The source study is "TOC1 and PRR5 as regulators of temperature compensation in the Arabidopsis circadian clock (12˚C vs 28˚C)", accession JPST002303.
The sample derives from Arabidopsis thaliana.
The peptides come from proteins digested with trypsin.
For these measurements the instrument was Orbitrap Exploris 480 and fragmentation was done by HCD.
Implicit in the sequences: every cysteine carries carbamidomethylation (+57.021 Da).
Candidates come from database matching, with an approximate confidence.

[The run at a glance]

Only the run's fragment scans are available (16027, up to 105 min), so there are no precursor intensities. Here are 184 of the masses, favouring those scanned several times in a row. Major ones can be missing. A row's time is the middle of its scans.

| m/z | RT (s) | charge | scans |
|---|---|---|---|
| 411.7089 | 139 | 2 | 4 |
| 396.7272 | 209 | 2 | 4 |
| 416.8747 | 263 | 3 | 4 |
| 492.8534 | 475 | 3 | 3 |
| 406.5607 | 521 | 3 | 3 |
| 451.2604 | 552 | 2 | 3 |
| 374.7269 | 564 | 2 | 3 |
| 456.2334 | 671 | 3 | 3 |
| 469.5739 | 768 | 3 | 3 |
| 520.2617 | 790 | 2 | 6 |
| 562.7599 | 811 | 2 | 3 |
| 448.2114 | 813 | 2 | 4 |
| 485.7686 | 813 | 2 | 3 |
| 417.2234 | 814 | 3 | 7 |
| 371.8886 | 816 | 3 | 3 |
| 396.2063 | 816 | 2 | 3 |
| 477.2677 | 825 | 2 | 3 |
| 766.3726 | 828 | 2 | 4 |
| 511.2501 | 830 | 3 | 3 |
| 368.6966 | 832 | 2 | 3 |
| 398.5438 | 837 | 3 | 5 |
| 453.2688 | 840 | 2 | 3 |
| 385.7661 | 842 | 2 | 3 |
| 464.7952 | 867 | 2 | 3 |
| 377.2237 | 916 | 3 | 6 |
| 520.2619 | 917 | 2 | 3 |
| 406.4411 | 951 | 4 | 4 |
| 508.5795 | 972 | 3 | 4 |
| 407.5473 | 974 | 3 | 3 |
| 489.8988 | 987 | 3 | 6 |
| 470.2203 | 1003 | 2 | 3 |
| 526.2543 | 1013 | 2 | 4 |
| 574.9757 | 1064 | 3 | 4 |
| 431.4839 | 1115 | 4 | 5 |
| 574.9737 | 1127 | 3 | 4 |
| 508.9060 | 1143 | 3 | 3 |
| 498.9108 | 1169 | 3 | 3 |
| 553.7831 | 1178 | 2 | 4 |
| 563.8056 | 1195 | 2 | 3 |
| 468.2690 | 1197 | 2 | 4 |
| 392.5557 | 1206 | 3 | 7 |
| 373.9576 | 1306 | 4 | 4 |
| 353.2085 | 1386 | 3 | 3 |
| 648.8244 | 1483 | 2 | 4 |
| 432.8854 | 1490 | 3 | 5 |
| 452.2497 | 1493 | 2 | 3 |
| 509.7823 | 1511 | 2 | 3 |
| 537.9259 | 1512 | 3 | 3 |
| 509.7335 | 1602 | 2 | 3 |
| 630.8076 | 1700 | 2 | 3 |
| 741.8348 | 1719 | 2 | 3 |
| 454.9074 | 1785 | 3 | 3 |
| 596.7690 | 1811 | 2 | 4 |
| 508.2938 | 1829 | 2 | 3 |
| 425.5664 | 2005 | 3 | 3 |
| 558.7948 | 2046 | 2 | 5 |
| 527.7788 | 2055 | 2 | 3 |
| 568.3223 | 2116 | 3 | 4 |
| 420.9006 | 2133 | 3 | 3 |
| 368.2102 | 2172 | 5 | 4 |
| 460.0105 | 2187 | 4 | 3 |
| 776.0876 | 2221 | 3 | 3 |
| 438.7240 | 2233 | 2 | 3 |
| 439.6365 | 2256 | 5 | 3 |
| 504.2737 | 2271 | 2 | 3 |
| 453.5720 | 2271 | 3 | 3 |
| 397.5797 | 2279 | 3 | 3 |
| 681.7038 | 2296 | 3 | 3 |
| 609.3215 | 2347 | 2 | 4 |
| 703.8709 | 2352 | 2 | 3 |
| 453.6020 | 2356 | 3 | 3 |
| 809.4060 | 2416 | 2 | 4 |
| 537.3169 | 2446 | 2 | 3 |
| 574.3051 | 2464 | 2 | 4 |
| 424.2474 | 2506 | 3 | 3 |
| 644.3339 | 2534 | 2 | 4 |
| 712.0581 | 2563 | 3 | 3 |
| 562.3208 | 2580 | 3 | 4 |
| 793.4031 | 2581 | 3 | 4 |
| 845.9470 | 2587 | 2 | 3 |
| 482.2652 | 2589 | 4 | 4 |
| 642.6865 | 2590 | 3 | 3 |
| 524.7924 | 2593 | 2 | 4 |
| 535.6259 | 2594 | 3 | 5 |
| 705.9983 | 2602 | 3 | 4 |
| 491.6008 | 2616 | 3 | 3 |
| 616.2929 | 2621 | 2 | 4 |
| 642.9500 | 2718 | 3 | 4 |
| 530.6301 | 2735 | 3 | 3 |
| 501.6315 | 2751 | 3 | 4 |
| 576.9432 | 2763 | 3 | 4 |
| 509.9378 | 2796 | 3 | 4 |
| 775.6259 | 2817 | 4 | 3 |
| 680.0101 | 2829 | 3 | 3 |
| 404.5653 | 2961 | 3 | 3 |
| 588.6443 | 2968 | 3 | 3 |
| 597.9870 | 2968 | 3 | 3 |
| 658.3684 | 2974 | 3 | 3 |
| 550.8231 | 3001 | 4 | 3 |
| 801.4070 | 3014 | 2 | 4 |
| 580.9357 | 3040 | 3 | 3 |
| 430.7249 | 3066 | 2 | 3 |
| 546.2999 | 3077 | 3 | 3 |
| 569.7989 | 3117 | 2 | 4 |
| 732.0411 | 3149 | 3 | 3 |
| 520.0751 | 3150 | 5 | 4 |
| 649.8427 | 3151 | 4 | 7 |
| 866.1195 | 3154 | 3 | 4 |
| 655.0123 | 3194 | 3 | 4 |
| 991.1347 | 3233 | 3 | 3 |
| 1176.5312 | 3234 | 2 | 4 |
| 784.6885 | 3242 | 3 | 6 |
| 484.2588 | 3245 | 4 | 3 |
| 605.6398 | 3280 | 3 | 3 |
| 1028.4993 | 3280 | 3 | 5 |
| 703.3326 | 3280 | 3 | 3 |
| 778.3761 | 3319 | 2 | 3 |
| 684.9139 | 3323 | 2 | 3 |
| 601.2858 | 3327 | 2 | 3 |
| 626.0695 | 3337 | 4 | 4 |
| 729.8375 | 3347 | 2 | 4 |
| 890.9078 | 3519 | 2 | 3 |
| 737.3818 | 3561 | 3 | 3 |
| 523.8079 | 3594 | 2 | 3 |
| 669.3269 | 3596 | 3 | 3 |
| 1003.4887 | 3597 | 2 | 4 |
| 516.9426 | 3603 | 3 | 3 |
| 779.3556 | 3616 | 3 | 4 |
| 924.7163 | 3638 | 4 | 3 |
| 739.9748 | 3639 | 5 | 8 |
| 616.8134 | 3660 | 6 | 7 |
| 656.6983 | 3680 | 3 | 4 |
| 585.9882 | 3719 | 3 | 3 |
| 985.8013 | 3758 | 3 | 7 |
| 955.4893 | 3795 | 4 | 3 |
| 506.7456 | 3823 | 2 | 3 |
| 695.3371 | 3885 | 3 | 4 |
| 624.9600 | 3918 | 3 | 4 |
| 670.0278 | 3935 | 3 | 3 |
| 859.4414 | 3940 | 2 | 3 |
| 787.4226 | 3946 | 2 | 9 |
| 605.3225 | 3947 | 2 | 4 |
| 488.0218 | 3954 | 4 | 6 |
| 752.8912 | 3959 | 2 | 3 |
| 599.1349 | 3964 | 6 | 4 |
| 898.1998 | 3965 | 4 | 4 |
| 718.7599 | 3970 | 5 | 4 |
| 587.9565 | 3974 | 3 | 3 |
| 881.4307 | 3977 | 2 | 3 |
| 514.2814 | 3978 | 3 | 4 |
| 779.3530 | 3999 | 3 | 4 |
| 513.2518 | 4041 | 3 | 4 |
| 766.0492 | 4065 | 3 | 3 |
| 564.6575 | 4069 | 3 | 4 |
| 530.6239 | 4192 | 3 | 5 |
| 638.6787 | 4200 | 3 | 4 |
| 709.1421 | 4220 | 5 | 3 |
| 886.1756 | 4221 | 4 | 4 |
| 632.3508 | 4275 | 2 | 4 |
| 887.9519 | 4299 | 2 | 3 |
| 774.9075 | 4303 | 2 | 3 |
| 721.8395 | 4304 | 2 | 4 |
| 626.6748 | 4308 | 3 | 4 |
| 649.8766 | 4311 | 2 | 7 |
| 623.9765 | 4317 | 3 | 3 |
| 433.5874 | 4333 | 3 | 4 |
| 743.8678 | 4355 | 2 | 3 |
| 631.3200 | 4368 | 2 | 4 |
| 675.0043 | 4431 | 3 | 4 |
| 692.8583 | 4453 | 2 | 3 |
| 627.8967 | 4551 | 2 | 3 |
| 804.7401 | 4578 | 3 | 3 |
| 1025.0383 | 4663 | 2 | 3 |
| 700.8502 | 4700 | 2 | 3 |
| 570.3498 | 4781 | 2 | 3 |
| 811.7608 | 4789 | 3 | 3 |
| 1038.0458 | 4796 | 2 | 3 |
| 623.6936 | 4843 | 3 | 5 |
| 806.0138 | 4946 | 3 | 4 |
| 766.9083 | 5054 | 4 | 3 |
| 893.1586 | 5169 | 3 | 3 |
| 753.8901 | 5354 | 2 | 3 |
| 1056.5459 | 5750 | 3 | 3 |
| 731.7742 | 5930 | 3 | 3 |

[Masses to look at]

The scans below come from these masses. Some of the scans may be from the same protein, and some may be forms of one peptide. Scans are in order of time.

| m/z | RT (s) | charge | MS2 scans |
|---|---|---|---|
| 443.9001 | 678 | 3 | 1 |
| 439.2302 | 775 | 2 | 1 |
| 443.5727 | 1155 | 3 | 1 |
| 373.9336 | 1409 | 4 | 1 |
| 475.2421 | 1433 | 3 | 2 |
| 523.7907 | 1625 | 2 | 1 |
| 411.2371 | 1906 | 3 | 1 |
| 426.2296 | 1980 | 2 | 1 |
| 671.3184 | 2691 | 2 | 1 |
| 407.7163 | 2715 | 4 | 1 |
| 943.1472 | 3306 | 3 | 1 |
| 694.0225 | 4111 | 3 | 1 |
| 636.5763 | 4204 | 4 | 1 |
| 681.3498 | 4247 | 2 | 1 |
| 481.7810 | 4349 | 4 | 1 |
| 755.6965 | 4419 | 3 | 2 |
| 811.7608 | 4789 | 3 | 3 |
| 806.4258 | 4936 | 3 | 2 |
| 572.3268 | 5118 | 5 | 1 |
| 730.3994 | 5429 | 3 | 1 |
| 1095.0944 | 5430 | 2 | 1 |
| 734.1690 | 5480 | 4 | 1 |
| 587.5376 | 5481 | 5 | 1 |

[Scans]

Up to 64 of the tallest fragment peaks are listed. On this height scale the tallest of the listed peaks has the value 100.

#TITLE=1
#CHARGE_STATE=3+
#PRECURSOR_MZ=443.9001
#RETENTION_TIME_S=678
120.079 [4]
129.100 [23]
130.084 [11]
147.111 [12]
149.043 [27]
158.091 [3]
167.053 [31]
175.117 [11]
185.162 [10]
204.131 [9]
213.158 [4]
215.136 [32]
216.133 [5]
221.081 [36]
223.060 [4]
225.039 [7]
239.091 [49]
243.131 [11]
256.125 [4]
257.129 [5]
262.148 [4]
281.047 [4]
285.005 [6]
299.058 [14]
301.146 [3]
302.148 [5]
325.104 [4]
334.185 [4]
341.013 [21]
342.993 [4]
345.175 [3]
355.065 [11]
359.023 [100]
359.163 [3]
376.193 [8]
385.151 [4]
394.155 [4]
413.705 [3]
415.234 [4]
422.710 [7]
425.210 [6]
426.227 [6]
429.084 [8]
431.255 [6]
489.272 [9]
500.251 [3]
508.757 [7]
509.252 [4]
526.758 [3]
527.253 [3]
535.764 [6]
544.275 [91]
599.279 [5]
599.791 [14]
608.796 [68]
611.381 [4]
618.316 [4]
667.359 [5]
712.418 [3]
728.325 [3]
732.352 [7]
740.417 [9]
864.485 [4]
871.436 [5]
What each peak is:
- y1 +R, 175.117
- y2 +S, 262.148
- y3 +N, 376.193
- y4 +L, 489.272
- y5 +E, 618.316
- y6 +N, 732.352
- y8++ +QR, 508.757
- y9++ +A, 544.275
- y10++ +E, 608.796
- b2 +LE, 243.131
- y1-NH3, 158.091
- y3-NH3, 359.163
- y5-NH3++, 301.146
- y7-NH3, 871.436
- y8-NH3++, 500.251
- y9-NH3++, 535.764
- y10-H2O++, 599.791
- a2, 215.136
Potential peptides:
  LEAQRNELNSR, confident, 99%

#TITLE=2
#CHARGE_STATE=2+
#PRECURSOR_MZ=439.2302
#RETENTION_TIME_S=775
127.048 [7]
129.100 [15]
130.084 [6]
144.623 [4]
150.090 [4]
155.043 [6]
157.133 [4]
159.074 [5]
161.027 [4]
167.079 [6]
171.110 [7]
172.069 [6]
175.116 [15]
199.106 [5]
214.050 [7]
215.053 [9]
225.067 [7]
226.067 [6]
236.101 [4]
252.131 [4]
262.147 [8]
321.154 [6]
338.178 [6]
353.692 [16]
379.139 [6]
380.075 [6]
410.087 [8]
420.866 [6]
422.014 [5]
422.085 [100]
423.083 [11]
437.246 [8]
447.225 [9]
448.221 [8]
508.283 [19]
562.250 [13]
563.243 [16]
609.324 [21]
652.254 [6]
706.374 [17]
What each peak is:
- y1 +R, 175.116
- y2 +Y, 338.178
- y3 +V, 437.246
- y4 +A, 508.283
- y5 +T, 609.324
- y6 +P, 706.374
- y6++, 353.692
- b2 +GN, 172.069
- y2-NH3, 321.154
- b2-NH3, 155.043
Potential peptides:
  GNPTAVYR, confident, 99%

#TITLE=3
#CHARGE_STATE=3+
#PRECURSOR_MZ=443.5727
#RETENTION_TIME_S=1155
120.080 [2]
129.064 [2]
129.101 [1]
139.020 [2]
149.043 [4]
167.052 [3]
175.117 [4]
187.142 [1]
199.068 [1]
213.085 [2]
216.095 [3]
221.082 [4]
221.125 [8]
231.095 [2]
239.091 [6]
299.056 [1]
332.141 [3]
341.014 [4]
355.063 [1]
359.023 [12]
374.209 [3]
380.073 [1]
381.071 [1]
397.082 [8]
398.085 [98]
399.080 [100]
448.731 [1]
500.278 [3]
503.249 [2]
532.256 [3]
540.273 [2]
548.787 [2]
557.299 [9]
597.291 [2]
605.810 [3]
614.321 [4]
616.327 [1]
What each peak is:
- y1 +R, 175.117
- y3 +AQ, 374.209
- y4 +E, 503.249
- y5 +L, 616.327
- y8++ +LNR, 500.278
- y9++ +N, 557.299
- y10++ +N, 614.321
- b2 +TN, 216.095
- y9-NH3++, 548.787
- y10-NH3++, 605.810
- b2-NH3, 199.068
Potential peptides:
  TNNLNRLEAQR, fairly confident, 90%

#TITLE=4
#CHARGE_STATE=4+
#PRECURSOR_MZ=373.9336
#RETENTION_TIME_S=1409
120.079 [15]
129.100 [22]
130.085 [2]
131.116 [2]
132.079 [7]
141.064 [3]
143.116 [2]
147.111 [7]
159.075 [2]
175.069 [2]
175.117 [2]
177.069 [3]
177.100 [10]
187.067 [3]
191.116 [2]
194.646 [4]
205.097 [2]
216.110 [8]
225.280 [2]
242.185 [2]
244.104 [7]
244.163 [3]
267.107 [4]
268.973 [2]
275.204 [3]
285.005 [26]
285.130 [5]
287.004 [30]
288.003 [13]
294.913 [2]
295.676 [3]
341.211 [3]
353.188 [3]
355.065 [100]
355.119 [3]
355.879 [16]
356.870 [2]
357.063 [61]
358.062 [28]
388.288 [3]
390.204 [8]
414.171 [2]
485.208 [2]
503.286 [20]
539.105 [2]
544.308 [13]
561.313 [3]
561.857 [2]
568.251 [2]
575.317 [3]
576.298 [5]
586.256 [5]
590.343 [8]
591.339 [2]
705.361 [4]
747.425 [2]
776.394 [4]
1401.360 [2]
What each peak is:
- y1 +K, 147.111
- y2 +K, 275.204
- y3 +L, 388.288
- y3++, 194.646
- y5 +SD, 590.343
- y5++, 295.676
- y6 +D, 705.361
- y6++, 353.188
- b4, 485.208
- b5 +T, 586.256
- y1-H2O, 129.100
- y1-NH3, 130.085
- a2, 191.116
- immonium F, 120.079
Potential peptides:
  AFHETMADSDLKK, fairly confident, 90%

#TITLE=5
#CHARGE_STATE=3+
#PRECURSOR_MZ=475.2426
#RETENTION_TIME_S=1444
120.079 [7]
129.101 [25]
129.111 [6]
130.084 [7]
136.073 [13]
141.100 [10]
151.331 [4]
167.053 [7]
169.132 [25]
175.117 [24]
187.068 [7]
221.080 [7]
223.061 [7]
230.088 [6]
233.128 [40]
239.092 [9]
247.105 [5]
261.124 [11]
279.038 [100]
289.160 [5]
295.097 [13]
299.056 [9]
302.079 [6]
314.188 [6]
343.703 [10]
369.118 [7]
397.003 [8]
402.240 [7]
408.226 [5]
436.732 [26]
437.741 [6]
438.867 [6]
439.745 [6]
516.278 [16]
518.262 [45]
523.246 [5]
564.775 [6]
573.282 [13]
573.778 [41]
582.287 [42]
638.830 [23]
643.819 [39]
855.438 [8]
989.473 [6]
What each peak is:
- y1 +R, 175.117
- y5++, 343.703
- y6++ +E, 408.226
- y7++ +G, 436.732
- y8++ +Y, 518.262
- y9++ +Q, 582.287
- y10++ +L, 638.830
- b2 +M[Oxidation]L, 261.124
- y2-NH3, 314.188
- y7-NH3, 855.438
- y9-H2O++, 573.282
- y9-NH3++, 573.778
- a2, 233.128
- immonium R, 129.111
- immonium Y, 136.073
Potential peptides:
  M[Oxidation]LQYGEQNIRR, confident, 99%

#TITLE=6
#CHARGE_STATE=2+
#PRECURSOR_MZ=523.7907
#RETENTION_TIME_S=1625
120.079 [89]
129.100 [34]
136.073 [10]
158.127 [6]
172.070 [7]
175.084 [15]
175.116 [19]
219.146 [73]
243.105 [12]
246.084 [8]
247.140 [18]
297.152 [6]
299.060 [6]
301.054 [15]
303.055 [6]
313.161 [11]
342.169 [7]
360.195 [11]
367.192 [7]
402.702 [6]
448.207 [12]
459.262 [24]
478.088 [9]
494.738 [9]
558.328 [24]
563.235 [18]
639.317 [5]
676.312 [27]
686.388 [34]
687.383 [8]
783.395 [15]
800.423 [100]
What each peak is:
- y1 +R, 175.116
- y3 +GQ, 360.195
- y4 +V, 459.262
- y5 +V, 558.328
- y7 +GA, 686.388
- y8 +N, 800.423
- b2 +FV, 247.140
- y8-NH3, 783.395
- a2, 219.146
- internal NG, 172.070
- internal NGA, 243.105
- immonium F, 120.079
Potential peptides:
  FVNGAVVGQR, confident, 99%

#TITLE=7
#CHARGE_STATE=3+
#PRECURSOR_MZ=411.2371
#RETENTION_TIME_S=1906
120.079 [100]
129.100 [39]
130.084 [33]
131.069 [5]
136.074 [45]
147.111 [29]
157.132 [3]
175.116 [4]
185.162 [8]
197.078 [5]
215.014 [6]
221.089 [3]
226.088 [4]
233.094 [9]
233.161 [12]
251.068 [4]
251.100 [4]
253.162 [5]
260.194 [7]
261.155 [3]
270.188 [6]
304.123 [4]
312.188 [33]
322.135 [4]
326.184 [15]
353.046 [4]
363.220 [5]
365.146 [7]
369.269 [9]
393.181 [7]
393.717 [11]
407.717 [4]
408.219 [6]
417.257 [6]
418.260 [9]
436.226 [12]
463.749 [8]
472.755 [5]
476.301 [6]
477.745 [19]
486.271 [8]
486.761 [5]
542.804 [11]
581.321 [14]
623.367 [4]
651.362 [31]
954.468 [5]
What each peak is:
- y1 +K, 147.111
- y2 +L, 260.194
- y4 +GT, 418.260
- y5 +Y, 581.321
- y7++ +PH, 408.219
- y8++ +R, 486.271
- y9++ +L, 542.804
- b2 +FL, 261.155
- b3 +R, 417.257
- b5 +PH, 651.362
- b5++, 326.184
- b6++ +Y, 407.717
- b7++ +G, 436.226
- y1-H2O, 129.100
- y1-NH3, 130.084
- b8-H2O, 954.468
- b8-H2O++, 477.745
- a2, 233.161
- a5, 623.367
- internal YG, 221.089
- internal LR, 270.188
- internal YGT-H2O, 304.123
- internal YGT, 322.135
- immonium F, 120.079
- immonium Y, 136.074
Potential peptides:
  FLRPHYGTLK, confident, 99%

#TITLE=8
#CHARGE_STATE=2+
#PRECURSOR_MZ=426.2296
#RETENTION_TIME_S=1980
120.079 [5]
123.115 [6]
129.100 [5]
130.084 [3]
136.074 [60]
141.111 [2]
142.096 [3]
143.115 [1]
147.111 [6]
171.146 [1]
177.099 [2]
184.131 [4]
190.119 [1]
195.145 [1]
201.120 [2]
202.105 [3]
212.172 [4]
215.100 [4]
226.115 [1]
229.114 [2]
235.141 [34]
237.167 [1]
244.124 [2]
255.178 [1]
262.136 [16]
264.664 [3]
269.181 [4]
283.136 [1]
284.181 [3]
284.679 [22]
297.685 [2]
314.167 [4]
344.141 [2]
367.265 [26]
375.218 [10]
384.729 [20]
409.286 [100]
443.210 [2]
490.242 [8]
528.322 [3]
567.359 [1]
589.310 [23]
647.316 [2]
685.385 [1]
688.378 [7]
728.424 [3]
What each peak is:
- y1 +K, 147.111
- y2 +D, 262.136
- y3 +I, 375.218
- y4 +D, 490.242
- y5 +V, 589.310
- y6 +V, 688.378
- y1-H2O, 129.100
- y1-NH3, 130.084
- y2-H2O, 244.124
- a2, 235.141
- internal DI-CO, 201.120
- internal VD, 215.100
- internal DI, 229.114
- internal VVD, 314.167
- internal DID, 344.141
- internal VDID, 443.210
- immonium Y, 136.074
Potential peptides:
  YVVDIDK, confident, 99%

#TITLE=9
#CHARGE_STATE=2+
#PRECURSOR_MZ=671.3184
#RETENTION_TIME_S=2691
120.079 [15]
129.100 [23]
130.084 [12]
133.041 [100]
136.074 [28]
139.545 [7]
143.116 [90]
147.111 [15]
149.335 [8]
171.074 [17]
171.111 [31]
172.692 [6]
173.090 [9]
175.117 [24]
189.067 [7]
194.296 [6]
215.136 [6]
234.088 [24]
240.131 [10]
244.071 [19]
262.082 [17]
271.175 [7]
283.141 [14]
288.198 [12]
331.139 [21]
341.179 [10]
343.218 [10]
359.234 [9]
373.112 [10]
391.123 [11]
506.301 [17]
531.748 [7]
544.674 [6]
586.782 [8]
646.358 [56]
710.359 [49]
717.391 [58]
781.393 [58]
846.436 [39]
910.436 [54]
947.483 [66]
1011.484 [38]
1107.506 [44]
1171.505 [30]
What each peak is:
- y1 +R, 175.117
- y2 +L, 288.198
- y3 +A, 359.234
- y4 +F, 506.301
- y6 +GM[Oxidation], 710.359
- y7 +A, 781.393
- y8 +E, 910.436
- y9 +T, 1011.484
- y10 +C, 1171.505
- b2 +AV, 171.111
- b3 +C, 331.139
- y2-NH3, 271.175
- y6-CH4SO, 646.358
- y7-CH4SO, 717.391
- y8-CH4SO, 846.436
- y9-CH4SO, 947.483
- y10-CH4SO, 1107.506
- a2, 143.116
- internal CT-CO, 234.088
- internal CT-H2O, 244.071
- internal CT, 262.082
- internal CTE-H2O, 373.112
- internal CTE, 391.123
- immonium F, 120.079
- immonium C(cam), 133.041
Potential peptides:
  AVCTEAGM[Oxidation]FALR, confident, 99%

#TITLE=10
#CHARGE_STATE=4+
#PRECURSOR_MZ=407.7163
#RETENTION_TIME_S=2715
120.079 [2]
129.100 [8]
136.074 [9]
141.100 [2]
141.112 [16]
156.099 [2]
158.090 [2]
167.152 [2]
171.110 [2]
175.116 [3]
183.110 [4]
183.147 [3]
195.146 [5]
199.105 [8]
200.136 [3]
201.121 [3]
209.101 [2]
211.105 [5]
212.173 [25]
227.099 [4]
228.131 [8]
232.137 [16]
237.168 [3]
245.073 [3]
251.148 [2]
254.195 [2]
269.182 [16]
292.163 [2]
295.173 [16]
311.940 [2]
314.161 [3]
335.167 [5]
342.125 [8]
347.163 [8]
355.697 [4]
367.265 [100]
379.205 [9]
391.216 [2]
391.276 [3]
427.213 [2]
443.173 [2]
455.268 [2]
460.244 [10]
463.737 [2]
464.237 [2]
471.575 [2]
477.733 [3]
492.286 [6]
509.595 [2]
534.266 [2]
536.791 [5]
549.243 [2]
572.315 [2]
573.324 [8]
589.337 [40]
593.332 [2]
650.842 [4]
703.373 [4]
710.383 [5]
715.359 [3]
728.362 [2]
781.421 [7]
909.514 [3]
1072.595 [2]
What each peak is:
- y1 +R, 175.116
- y2 +G, 232.137
- y3 +D, 347.163
- y4 +L, 460.244
- y5 +L, 573.324
- y6 +H, 710.383
- y6++, 355.697
- y7 +A, 781.421
- y7++, 391.216
- y8 +K, 909.514
- y9++ +Y, 536.791
- y10++ +I, 593.332
- y11++ +D, 650.842
- y12++ +E, 715.359
- y13+++ +P, 509.595
- b2 +TP, 199.105
- b4 +ED, 443.173
- y1-NH3, 158.090
- a2, 171.110
- internal PED, 342.125
- immonium Y, 136.074
Potential peptides:
  TPEDIYKAHLLDGR, confident, 99%

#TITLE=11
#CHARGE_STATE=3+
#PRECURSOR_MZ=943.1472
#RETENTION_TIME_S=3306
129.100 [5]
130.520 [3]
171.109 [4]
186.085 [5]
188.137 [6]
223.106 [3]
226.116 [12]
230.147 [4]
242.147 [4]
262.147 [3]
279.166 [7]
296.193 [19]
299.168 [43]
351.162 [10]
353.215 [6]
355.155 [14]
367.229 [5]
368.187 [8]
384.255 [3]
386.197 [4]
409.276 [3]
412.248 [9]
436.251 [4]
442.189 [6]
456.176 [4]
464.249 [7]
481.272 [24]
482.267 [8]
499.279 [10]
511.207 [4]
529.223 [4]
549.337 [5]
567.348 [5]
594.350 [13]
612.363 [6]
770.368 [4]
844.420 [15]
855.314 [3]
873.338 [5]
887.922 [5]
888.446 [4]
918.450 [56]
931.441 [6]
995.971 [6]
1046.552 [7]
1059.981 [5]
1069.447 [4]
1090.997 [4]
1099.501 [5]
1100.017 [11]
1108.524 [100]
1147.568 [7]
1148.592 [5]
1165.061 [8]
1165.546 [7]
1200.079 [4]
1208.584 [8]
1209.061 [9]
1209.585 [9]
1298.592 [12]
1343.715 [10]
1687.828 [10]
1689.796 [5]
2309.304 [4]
What each peak is:
- y2 +SR, 262.147
- y10, 918.450
- y11 +K, 1046.552
- y14 +PVT, 1343.715
- y17 +PCS, 1687.828
- y17++, 844.420
- y18++ +S, 887.922
- y19++ +S, 931.441
- y20++ +E, 995.971
- y21++ +Q, 1059.981
- y22++ +P, 1108.524
- y23++ +I, 1165.061
- y24++ +S, 1208.584
- b2 +LG, 171.109
- b3 +Q, 299.168
- b4 +L, 412.248
- b5 +S, 499.279
- b6 +I, 612.363
- y22-H2O++, 1099.501
- y22-NH3++, 1100.017
- y24-NH3++, 1200.079
- b5-H2O, 481.272
- b5-NH3, 482.267
- b6-H2O, 594.350
- a4, 384.255
- internal GQ, 186.085
- internal PQ, 226.116
- internal TK, 230.147
- internal QL, 242.147
- internal PQE, 355.155
- internal GQLS, 386.197
- internal PQES, 442.189
- internal PQESS, 529.223
Potential peptides:
  LGQLSIPQESSPCSPVTKPGSSGASLSR, fairly confident, 90%

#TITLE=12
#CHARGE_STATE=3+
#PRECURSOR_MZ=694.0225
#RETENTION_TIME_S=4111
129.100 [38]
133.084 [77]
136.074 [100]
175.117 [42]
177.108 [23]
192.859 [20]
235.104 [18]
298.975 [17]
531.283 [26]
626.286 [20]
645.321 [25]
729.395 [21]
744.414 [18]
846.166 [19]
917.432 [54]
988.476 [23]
What each peak is:
- y1 +R, 175.117
- y4 +DQI, 531.283
- y5 +N, 645.321
- y8 +GSQ, 917.432
- y9 +A, 988.476
- b8, 729.395
- internal YA, 235.104
- immonium Y, 136.074
Potential peptides:
  IGAIM[Oxidation]GLGISYAGSQNDQIR, fairly confident, 90%

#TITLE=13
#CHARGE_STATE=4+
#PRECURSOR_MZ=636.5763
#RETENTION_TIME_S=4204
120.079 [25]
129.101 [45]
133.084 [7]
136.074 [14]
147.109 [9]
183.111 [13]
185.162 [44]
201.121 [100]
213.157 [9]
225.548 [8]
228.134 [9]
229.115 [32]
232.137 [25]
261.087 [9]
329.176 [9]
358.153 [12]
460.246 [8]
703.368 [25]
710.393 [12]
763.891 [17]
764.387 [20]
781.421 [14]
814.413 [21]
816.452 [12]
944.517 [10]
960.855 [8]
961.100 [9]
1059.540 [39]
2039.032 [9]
Relative to scan 10, the neutral mass is about 915.44 Da heavier. Recurring here: scan 10's y2, y4 and y7.
What each peak is:
- y2 +GR, 232.137
- y4 +LD, 460.246
- y7 +AHL, 781.421
- y13++, 763.891
- y14++ +T, 814.413
- b2 +DI, 229.115
- b3 +E, 358.153
- y7-NH3, 764.387
- a2, 201.121
- internal ME, 261.087
- internal EAK, 329.176
- immonium Y, 136.074
Potential peptides:
  DIEVMEAKTPEDIYKAHLLDGR, fairly confident, 90%

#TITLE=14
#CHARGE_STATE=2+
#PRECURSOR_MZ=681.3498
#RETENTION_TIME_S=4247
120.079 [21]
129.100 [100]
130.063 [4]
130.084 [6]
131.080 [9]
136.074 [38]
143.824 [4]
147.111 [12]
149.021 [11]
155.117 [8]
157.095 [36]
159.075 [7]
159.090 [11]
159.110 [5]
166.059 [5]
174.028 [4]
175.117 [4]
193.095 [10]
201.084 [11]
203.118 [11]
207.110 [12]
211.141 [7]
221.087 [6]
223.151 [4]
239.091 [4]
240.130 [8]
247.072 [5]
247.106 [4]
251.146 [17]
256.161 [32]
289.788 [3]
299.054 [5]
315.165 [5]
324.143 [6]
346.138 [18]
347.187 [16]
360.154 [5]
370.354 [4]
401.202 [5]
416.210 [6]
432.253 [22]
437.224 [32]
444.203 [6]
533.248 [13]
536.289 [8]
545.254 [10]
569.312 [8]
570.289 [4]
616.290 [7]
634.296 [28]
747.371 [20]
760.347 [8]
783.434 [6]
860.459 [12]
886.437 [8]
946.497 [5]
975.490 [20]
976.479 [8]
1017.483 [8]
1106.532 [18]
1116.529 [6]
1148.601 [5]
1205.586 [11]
What each peak is:
- y3 +KEA, 347.187
- y5 +GE, 533.248
- y6 +T, 634.296
- y7 +L, 747.371
- y8 +L, 860.459
- y9 +D, 975.490
- y10 +M, 1106.532
- y11 +V, 1205.586
- b2 +GV, 157.095
- b3 +V, 256.161
- y2-H2O, 201.084
- y6-H2O, 616.290
- y10-NH3++, 545.254
- a2, 129.100
- internal TG-CO, 131.080
- internal TG, 159.075
- internal MD, 247.072
- internal VMD, 346.138
- internal MDL, 360.154
- internal TGEK, 416.210
- internal GEKE, 444.203
Potential peptides:
  GVVMDLLTGEKEA, confident, 99%

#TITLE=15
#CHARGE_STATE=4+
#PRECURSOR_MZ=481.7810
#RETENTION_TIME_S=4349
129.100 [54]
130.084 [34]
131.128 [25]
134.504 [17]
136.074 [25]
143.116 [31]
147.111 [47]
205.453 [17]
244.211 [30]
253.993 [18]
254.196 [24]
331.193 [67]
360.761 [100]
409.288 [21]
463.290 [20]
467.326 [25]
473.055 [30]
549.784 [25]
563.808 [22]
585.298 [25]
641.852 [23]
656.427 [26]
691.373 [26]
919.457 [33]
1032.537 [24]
What each peak is:
- y1 +K, 147.111
- y3 +PS, 331.193
- y6 +LVL, 656.427
- b8, 919.457
- b12++, 691.373
- y1-H2O, 129.100
- y1-NH3, 130.084
- a2, 143.116
- immonium Y, 136.074
Potential peptides:
  VALRNDSYVLHLVLPSK, fairly confident, 90%

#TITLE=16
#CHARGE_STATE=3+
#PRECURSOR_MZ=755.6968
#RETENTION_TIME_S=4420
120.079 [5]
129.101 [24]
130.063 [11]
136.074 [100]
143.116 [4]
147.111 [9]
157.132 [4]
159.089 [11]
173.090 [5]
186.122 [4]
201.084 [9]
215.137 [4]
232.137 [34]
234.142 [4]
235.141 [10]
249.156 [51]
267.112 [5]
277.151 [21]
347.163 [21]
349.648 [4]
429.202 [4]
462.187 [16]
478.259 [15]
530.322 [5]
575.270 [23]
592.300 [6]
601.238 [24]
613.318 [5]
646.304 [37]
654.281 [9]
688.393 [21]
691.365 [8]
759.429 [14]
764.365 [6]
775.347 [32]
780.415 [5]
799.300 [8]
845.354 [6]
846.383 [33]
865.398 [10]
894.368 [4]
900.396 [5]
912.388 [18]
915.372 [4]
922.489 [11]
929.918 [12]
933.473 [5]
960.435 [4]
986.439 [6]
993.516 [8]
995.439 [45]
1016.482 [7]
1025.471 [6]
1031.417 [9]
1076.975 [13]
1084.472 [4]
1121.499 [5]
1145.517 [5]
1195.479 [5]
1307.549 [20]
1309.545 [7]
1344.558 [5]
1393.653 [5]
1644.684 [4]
What each peak is:
- y1 +K, 147.111
- y5, 530.322
- y7 +GT, 688.393
- y8 +A, 759.429
- y9 +Y, 922.489
- y10 +A, 993.516
- b6, 799.300
- b7 +L, 912.388
- b8 +L, 1025.471
- y1-H2O, 129.101
- b7-H2O, 894.368
- immonium Y, 136.074
Potential peptides:
  KYCDMTLLSCAYAGTGNVLK, fairly confident, 90%
Further peaks fit a co-eluting peptide: LYMEARPMEEGLAEAIDDGR (3+, m/z 756.02): y2 232.137, b2 277.151, y3 347.163, y4 462.187, y5 575.270, y6 646.304, b6 764.365, y7 775.347, y8 846.383, b9 1121.499

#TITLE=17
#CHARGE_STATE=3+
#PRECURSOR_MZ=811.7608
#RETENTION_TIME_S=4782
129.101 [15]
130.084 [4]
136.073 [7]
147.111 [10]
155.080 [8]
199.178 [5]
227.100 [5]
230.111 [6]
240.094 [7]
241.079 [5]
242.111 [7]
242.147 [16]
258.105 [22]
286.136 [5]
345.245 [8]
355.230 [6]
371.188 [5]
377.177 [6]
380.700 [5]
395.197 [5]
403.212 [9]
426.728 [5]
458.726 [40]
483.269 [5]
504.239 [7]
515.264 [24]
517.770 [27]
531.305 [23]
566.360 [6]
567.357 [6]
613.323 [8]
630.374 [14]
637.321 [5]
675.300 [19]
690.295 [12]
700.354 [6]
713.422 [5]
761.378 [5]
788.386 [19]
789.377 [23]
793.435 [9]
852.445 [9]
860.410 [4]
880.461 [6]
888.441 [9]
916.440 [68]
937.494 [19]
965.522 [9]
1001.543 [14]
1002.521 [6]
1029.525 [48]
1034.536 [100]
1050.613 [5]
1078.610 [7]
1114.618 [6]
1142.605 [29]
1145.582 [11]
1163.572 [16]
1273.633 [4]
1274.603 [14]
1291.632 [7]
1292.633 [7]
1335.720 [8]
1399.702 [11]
What each peak is:
- y1 +K, 147.111
- y3 +VV, 345.245
- y5 +GE, 531.305
- y6 +V, 630.374
- y7 +Y, 793.435
- y8 +S, 880.461
- y9 +G, 937.494
- y10 +P, 1034.536
- y10++, 517.770
- y11 +E, 1163.572
- y12 +Q, 1291.632
- b5, 675.300
- b6 +L, 788.386
- b7 +Q, 916.440
- b7++, 458.726
- b8 +L, 1029.525
- b8++, 515.264
- b9 +L, 1142.605
- b11 +QE, 1399.702
- b11++, 700.354
- y1-H2O, 129.101
- y1-NH3, 130.084
- y11-H2O, 1145.582
- y12-H2O, 1273.633
- y12-NH3, 1274.603
- y12-H2O++, 637.321
- b7-CH4SO, 852.445
- b8-CH4SO, 965.522
- b9-CH4SO, 1078.610
- a7, 888.441
- a9, 1114.618
- internal PG, 155.080
- internal EP, 227.100
- internal QE-CO, 230.111
- internal QE-H2O, 240.094
- internal PGS, 242.111
- internal LQ, 242.147
- internal QE, 258.105
- internal VGE, 286.136
- internal LQL, 355.230
- internal ELQ, 371.188
- internal PGSYV, 504.239
- immonium Y, 136.073
- y12 isotope, 1292.633
Potential peptides:
  M[Oxidation]LREELQLLQEPGSYVGEVVK, confident, 99%

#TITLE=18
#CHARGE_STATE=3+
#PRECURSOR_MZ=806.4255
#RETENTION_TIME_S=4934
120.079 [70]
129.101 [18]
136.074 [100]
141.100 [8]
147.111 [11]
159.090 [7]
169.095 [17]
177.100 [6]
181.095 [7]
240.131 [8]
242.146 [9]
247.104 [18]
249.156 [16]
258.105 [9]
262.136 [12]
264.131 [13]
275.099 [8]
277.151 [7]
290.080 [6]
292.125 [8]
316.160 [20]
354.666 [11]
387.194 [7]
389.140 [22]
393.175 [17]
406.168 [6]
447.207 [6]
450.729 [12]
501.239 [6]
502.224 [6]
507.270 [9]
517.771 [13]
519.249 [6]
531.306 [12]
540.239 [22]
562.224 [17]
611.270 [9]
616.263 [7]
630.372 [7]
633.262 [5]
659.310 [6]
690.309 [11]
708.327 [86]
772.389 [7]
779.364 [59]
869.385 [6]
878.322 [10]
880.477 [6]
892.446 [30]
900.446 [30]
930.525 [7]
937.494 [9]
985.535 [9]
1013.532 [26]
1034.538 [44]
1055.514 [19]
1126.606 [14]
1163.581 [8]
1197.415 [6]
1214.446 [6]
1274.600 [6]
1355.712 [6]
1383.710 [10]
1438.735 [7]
Against scan 17, the neutral mass is about 16.01 Da lighter. Recurring here: that scan's y1, y5, y6, y9, y10, y10++ and y11. Shifted by that mass, divided by the ion's charge: scan 17's b5 to 659.310, b6 to 772.389, b7 to 900.446, b7++ to 450.729, b8 to 1013.532.
What each peak is:
- y1 +K, 147.111
- y5, 531.306
- y6 +V, 630.372
- y9 +GSY, 937.494
- y10 +P, 1034.538
- y10++, 517.771
- y11 +E, 1163.581
- b5, 659.310
- b6 +L, 772.389
- b7 +Q, 900.446
- b7++, 450.729
- b8 +L, 1013.532
- b8++, 507.270
- b9 +L, 1126.606
- b11 +QE, 1383.710
- y1-H2O, 129.101
- y12-NH3, 1274.600
- a8, 985.535
- a11, 1355.712
- immonium Y, 136.074
Potential peptides:
  MLREELQLLQEPGSYVGEVVK, confident, 99%
Further peaks fit a co-eluting peptide: QYNLDNM[Oxidation]M[Oxidation]DGFYIAPAFMDK (3+, m/z 806.01): y2 262.136, b2 292.125, y3 393.175, b3 406.168, b4 519.249, y4 540.239, y6 708.327, y7 779.364, y8 892.446, y9 1055.514

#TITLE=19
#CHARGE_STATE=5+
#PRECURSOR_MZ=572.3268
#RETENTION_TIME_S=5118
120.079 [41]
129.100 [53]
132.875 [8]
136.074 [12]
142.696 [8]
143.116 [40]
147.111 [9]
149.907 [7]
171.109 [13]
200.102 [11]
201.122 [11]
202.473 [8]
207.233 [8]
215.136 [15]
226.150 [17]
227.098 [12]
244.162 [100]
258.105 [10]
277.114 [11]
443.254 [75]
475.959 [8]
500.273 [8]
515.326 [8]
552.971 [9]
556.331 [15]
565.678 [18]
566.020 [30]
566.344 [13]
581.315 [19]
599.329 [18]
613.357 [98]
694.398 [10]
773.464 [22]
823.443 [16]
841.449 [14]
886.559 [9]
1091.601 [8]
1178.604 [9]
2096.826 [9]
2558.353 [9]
What each peak is:
- y1 +K, 147.111
- y2 +P, 244.162
- y4 +AQ, 443.254
- y5 +I, 556.331
- y6 +G, 613.357
- b5, 599.329
- b7 +IE, 841.449
- y1-H2O, 129.100
- y2-H2O, 226.150
- b5-H2O, 581.315
- b6-H2O, 694.398
- b7-H2O, 823.443
- a2, 215.136
- internal LG-CO, 143.116
- internal LG, 171.109
- internal AQ, 200.102
- internal SL, 201.122
- internal PE, 227.098
- internal FE, 277.114
- immonium F, 120.079
Potential peptides:
  EIKEVIELPIKHPELFESLGIAQPK, fairly confident, 90%

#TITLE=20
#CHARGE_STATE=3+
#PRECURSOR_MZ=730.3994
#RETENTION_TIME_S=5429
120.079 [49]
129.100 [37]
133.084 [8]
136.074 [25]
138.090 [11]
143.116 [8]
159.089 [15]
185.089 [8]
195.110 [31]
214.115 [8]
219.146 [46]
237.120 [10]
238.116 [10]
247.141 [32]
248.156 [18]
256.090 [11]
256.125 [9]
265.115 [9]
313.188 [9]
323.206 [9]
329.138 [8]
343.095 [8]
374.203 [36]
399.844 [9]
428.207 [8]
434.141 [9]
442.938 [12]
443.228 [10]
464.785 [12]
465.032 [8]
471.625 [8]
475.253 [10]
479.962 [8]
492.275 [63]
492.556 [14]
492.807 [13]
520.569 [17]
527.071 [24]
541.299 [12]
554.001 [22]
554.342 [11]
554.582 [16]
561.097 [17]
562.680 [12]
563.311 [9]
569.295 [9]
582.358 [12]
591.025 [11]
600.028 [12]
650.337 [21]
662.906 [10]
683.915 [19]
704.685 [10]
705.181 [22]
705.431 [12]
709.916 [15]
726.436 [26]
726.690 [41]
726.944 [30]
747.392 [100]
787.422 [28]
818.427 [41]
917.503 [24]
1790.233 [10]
What each peak is:
- y2 +TK, 248.156
- y4 +PF, 492.275
- y5 +A, 563.311
- y6 +S, 650.337
- y7 +P, 747.392
- y7++, 374.203
- y8 +A, 818.427
- y9 +V, 917.503
- b2 +FV, 247.141
- b4 +LD, 475.253
- b7 +VNV, 787.422
- y1-H2O, 129.100
- a2, 219.146
- internal APS-H2O, 238.116
- internal APS, 256.125
- internal DVN, 329.138
- internal DVNV, 428.207
- immonium F, 120.079
Potential peptides:
  FVLDVNVIDGTVVAPSAPFTK, fairly confident, 90%

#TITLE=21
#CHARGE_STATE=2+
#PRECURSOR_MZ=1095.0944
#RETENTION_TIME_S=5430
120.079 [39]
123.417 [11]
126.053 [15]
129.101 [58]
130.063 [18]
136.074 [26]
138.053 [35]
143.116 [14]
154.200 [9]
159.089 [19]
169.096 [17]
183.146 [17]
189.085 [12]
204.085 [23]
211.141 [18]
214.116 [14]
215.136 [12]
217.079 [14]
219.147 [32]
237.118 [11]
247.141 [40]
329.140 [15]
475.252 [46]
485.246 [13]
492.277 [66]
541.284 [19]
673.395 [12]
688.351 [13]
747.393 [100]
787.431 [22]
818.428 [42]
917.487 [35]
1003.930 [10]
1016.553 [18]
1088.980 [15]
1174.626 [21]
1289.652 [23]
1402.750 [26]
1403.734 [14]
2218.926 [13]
Same neutral mass as scan 20, in a different charge state and at about the same time. Recurring here: scan 20's b2, b4, b7, y4, y7, y8 and y9.
What each peak is:
- y4, 492.277
- y7 +PSA, 747.393
- y8 +A, 818.428
- y9 +V, 917.487
- y10 +V, 1016.553
- y12 +GT, 1174.626
- y13 +D, 1289.652
- y14 +I, 1402.750
- b2 +FV, 247.141
- b4 +LD, 475.252
- b6 +VN, 688.351
- b7 +V, 787.431
- y1-H2O, 129.101
- a2, 219.147
- internal AP, 169.096
- internal VN, 214.116
- internal DVN, 329.140
- immonium F, 120.079
Potential peptides:
  FVLDVNVIDGTVVAPSAPFTK, fairly confident, 90%

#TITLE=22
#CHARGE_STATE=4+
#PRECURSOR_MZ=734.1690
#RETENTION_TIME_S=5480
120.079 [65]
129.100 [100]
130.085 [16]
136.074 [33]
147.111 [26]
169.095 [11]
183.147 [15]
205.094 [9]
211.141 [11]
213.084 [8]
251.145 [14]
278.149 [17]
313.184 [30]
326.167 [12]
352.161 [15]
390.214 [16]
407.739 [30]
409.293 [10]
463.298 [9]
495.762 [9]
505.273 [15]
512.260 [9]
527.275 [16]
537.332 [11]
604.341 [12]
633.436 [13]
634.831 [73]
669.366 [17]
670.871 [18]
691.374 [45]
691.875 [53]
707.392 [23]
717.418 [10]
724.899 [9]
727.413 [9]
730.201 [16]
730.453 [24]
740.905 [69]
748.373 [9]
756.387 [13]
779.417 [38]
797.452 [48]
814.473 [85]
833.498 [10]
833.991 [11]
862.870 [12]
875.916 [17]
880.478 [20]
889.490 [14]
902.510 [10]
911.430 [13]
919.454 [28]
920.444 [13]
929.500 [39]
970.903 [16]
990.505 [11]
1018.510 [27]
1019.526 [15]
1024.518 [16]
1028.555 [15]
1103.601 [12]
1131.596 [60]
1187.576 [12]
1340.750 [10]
Relative to scan 15, the neutral mass is about 1009.55 Da heavier. Recurring here: that scan's b8, b12++ and y1. Moved by the same mass: scan 15's y3 to 1340.750 (y12 here).
What each peak is:
- y1 +K, 147.111
- y2 +M, 278.149
- y4 +NL, 505.273
- y5 +V, 604.341
- y6 +L, 717.418
- y7 +P, 814.473
- y7++, 407.739
- y8 +D, 929.500
- y9 +V, 1028.555
- y12 +PSK, 1340.750
- y12++, 670.871
- y13++ +L, 727.413
- y15++ +LV, 833.498
- b6, 669.366
- b7 +S, 756.387
- b8 +Y, 919.454
- b9 +V, 1018.510
- b10 +L, 1131.596
- b11++ +H, 634.831
- b12++ +L, 691.374
- b13++ +V, 740.905
- b14++ +L, 797.452
- b16++ +PS, 889.490
- b19+++ +KVD, 707.392
- y1-H2O, 129.100
- y1-NH3, 130.085
- b16-H2O++, 880.478
- a10, 1103.601
- internal LP-CO, 183.147
- internal LP, 211.141
- internal DP, 213.084
- internal LH, 251.145
- internal PSK, 313.184
- internal DPL, 326.167
- internal VLHL, 463.298
- internal PSKVD, 527.275
- internal PLVNL, 537.332
- immonium Y, 136.074
- b12++ isotope, 691.875
Potential peptides:
  VALRNDSYVLHLVLPSKVDPLVNLMK, confident, 99%

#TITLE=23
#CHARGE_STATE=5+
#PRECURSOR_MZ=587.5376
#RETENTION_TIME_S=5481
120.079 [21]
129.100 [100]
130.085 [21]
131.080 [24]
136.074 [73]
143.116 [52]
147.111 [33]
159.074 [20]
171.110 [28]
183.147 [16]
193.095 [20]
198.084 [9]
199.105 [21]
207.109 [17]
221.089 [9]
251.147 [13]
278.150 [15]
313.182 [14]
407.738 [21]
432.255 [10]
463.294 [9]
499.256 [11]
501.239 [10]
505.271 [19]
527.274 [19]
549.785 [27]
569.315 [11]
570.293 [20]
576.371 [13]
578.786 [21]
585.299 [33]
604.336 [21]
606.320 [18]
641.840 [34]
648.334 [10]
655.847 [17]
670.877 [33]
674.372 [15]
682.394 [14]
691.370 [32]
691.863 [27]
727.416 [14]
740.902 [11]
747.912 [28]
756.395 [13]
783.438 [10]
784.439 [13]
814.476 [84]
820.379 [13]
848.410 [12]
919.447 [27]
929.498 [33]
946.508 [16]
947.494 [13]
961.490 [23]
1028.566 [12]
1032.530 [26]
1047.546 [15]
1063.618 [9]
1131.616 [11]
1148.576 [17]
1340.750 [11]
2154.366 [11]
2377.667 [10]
The same neutral mass as scan 22, at another charge and at about the same time. Recurring here: scan 22's y5, y7, y7++, y8, y9, y12, y12++ and y13++.
What each peak is:
- y1 +K, 147.111
- y2 +M, 278.150
- y4 +NL, 505.271
- y5 +V, 604.336
- y7 +PL, 814.476
- y7++, 407.738
- y8 +D, 929.498
- y9 +V, 1028.566
- y12 +PSK, 1340.750
- y12++, 670.877
- y13++ +L, 727.416
- b2 +VA, 171.110
- b7, 756.395
- b8 +Y, 919.447
- b10 +VL, 1131.616
- b12++ +HL, 691.370
- b13++ +V, 740.902
- y1-H2O, 129.100
- y1-NH3, 130.085
- a2, 143.116
- internal PSK, 313.182
- internal VLHL, 463.294
- internal LRND, 499.256
- internal PSKVD, 527.274
- immonium Y, 136.074
Potential peptides:
  VALRNDSYVLHLVLPSKVDPLVNLMK, confident, 98%

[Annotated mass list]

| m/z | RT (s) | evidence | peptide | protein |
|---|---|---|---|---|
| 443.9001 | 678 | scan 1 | LEAQRNELNSR | RPT6A (or a close relative) |
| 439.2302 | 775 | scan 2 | GNPTAVYR | TOC75-3 |
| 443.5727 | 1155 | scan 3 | TNNLNRLEAQR | RPT6A |
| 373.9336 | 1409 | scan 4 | AFHETMADSDLKK | RPN1A |
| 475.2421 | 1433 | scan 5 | M[Oxidation]LQYGEQNIRR | RPN1A |
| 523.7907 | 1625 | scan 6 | FVNGAVVGQR | TOC75-3 |
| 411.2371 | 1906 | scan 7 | FLRPHYGTLK | RPN1A |
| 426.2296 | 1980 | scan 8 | YVVDIDK | RPT6A (or a close relative) |
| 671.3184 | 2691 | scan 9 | AVCTEAGM[Oxidation]FALR | RPT6A (or a close relative) |
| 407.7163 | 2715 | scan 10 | TPEDIYKAHLLDGR | RPN1A (or a close relative) |
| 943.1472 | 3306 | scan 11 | LGQLSIPQESSPCSPVTKPGSSGASLSR | NBR1 |
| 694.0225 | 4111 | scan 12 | IGAIM[Oxidation]GLGISYAGSQNDQIR | RPN1A |
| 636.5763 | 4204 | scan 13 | DIEVMEAKTPEDIYKAHLLDGR | RPN1A (or a close relative) |
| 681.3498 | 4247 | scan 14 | GVVMDLLTGEKEA | NBR1 |
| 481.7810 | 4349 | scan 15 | VALRNDSYVLHLVLPSK | RPT6A (or a close relative) |
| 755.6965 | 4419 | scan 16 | KYCDMTLLSCAYAGTGNVLK | RPN1A (or a close relative) |
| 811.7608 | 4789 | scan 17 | M[Oxidation]LREELQLLQEPGSYVGEVVK | RPT6A (or a close relative) |
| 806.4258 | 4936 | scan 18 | MLREELQLLQEPGSYVGEVVK | RPT6A (or a close relative) |
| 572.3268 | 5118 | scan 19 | EIKEVIELPIKHPELFESLGIAQPK | RPT6A (or a close relative) |
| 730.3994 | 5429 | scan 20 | FVLDVNVIDGTVVAPSAPFTK | NBR1 |
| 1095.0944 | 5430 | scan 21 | FVLDVNVIDGTVVAPSAPFTK | NBR1 |
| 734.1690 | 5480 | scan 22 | VALRNDSYVLHLVLPSKVDPLVNLMK | RPT6A (or a close relative) |
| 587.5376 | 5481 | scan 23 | VALRNDSYVLHLVLPSKVDPLVNLMK | RPT6A (or a close relative) |

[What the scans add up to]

- Scans 1, 3, 8, 9, 15, 17, 18, 19, 22 and 23: 8 peptides of 26S proteasome regulatory subunit 8 homolog A (RPT6A, Q9C5U3). These scans cover residues 51-67, 70-90, 107-113, 126-151, 172-196 and 374-385 of its 419 residues. 7 of the peptides could also come from a close relative.
- Scans 2 and 6: 2 peptides of Protein TOC75-3, chloroplastic (TOC75-3, Q9STE8). These scans cover residues 641-650 and 771-778 of its 818 residues.
- Scans 4, 5, 7, 10, 12, 13 and 16: 7 peptides of 26S proteasome non-ATPase regulatory subunit 2 homolog A (RPN1A, Q9SIV2). These scans cover residues 92-114, 335-356, 484-503, 594-613 and 660-670 of its 891 residues. 3 of the peptides could also come from a close relative.
- Scans 11, 14, 20 and 21: 3 peptides of Protein NBR1 homolog (NBR1, Q9SB64). These scans cover residues 165-192, 380-400 and 692-704 of its 704 residues.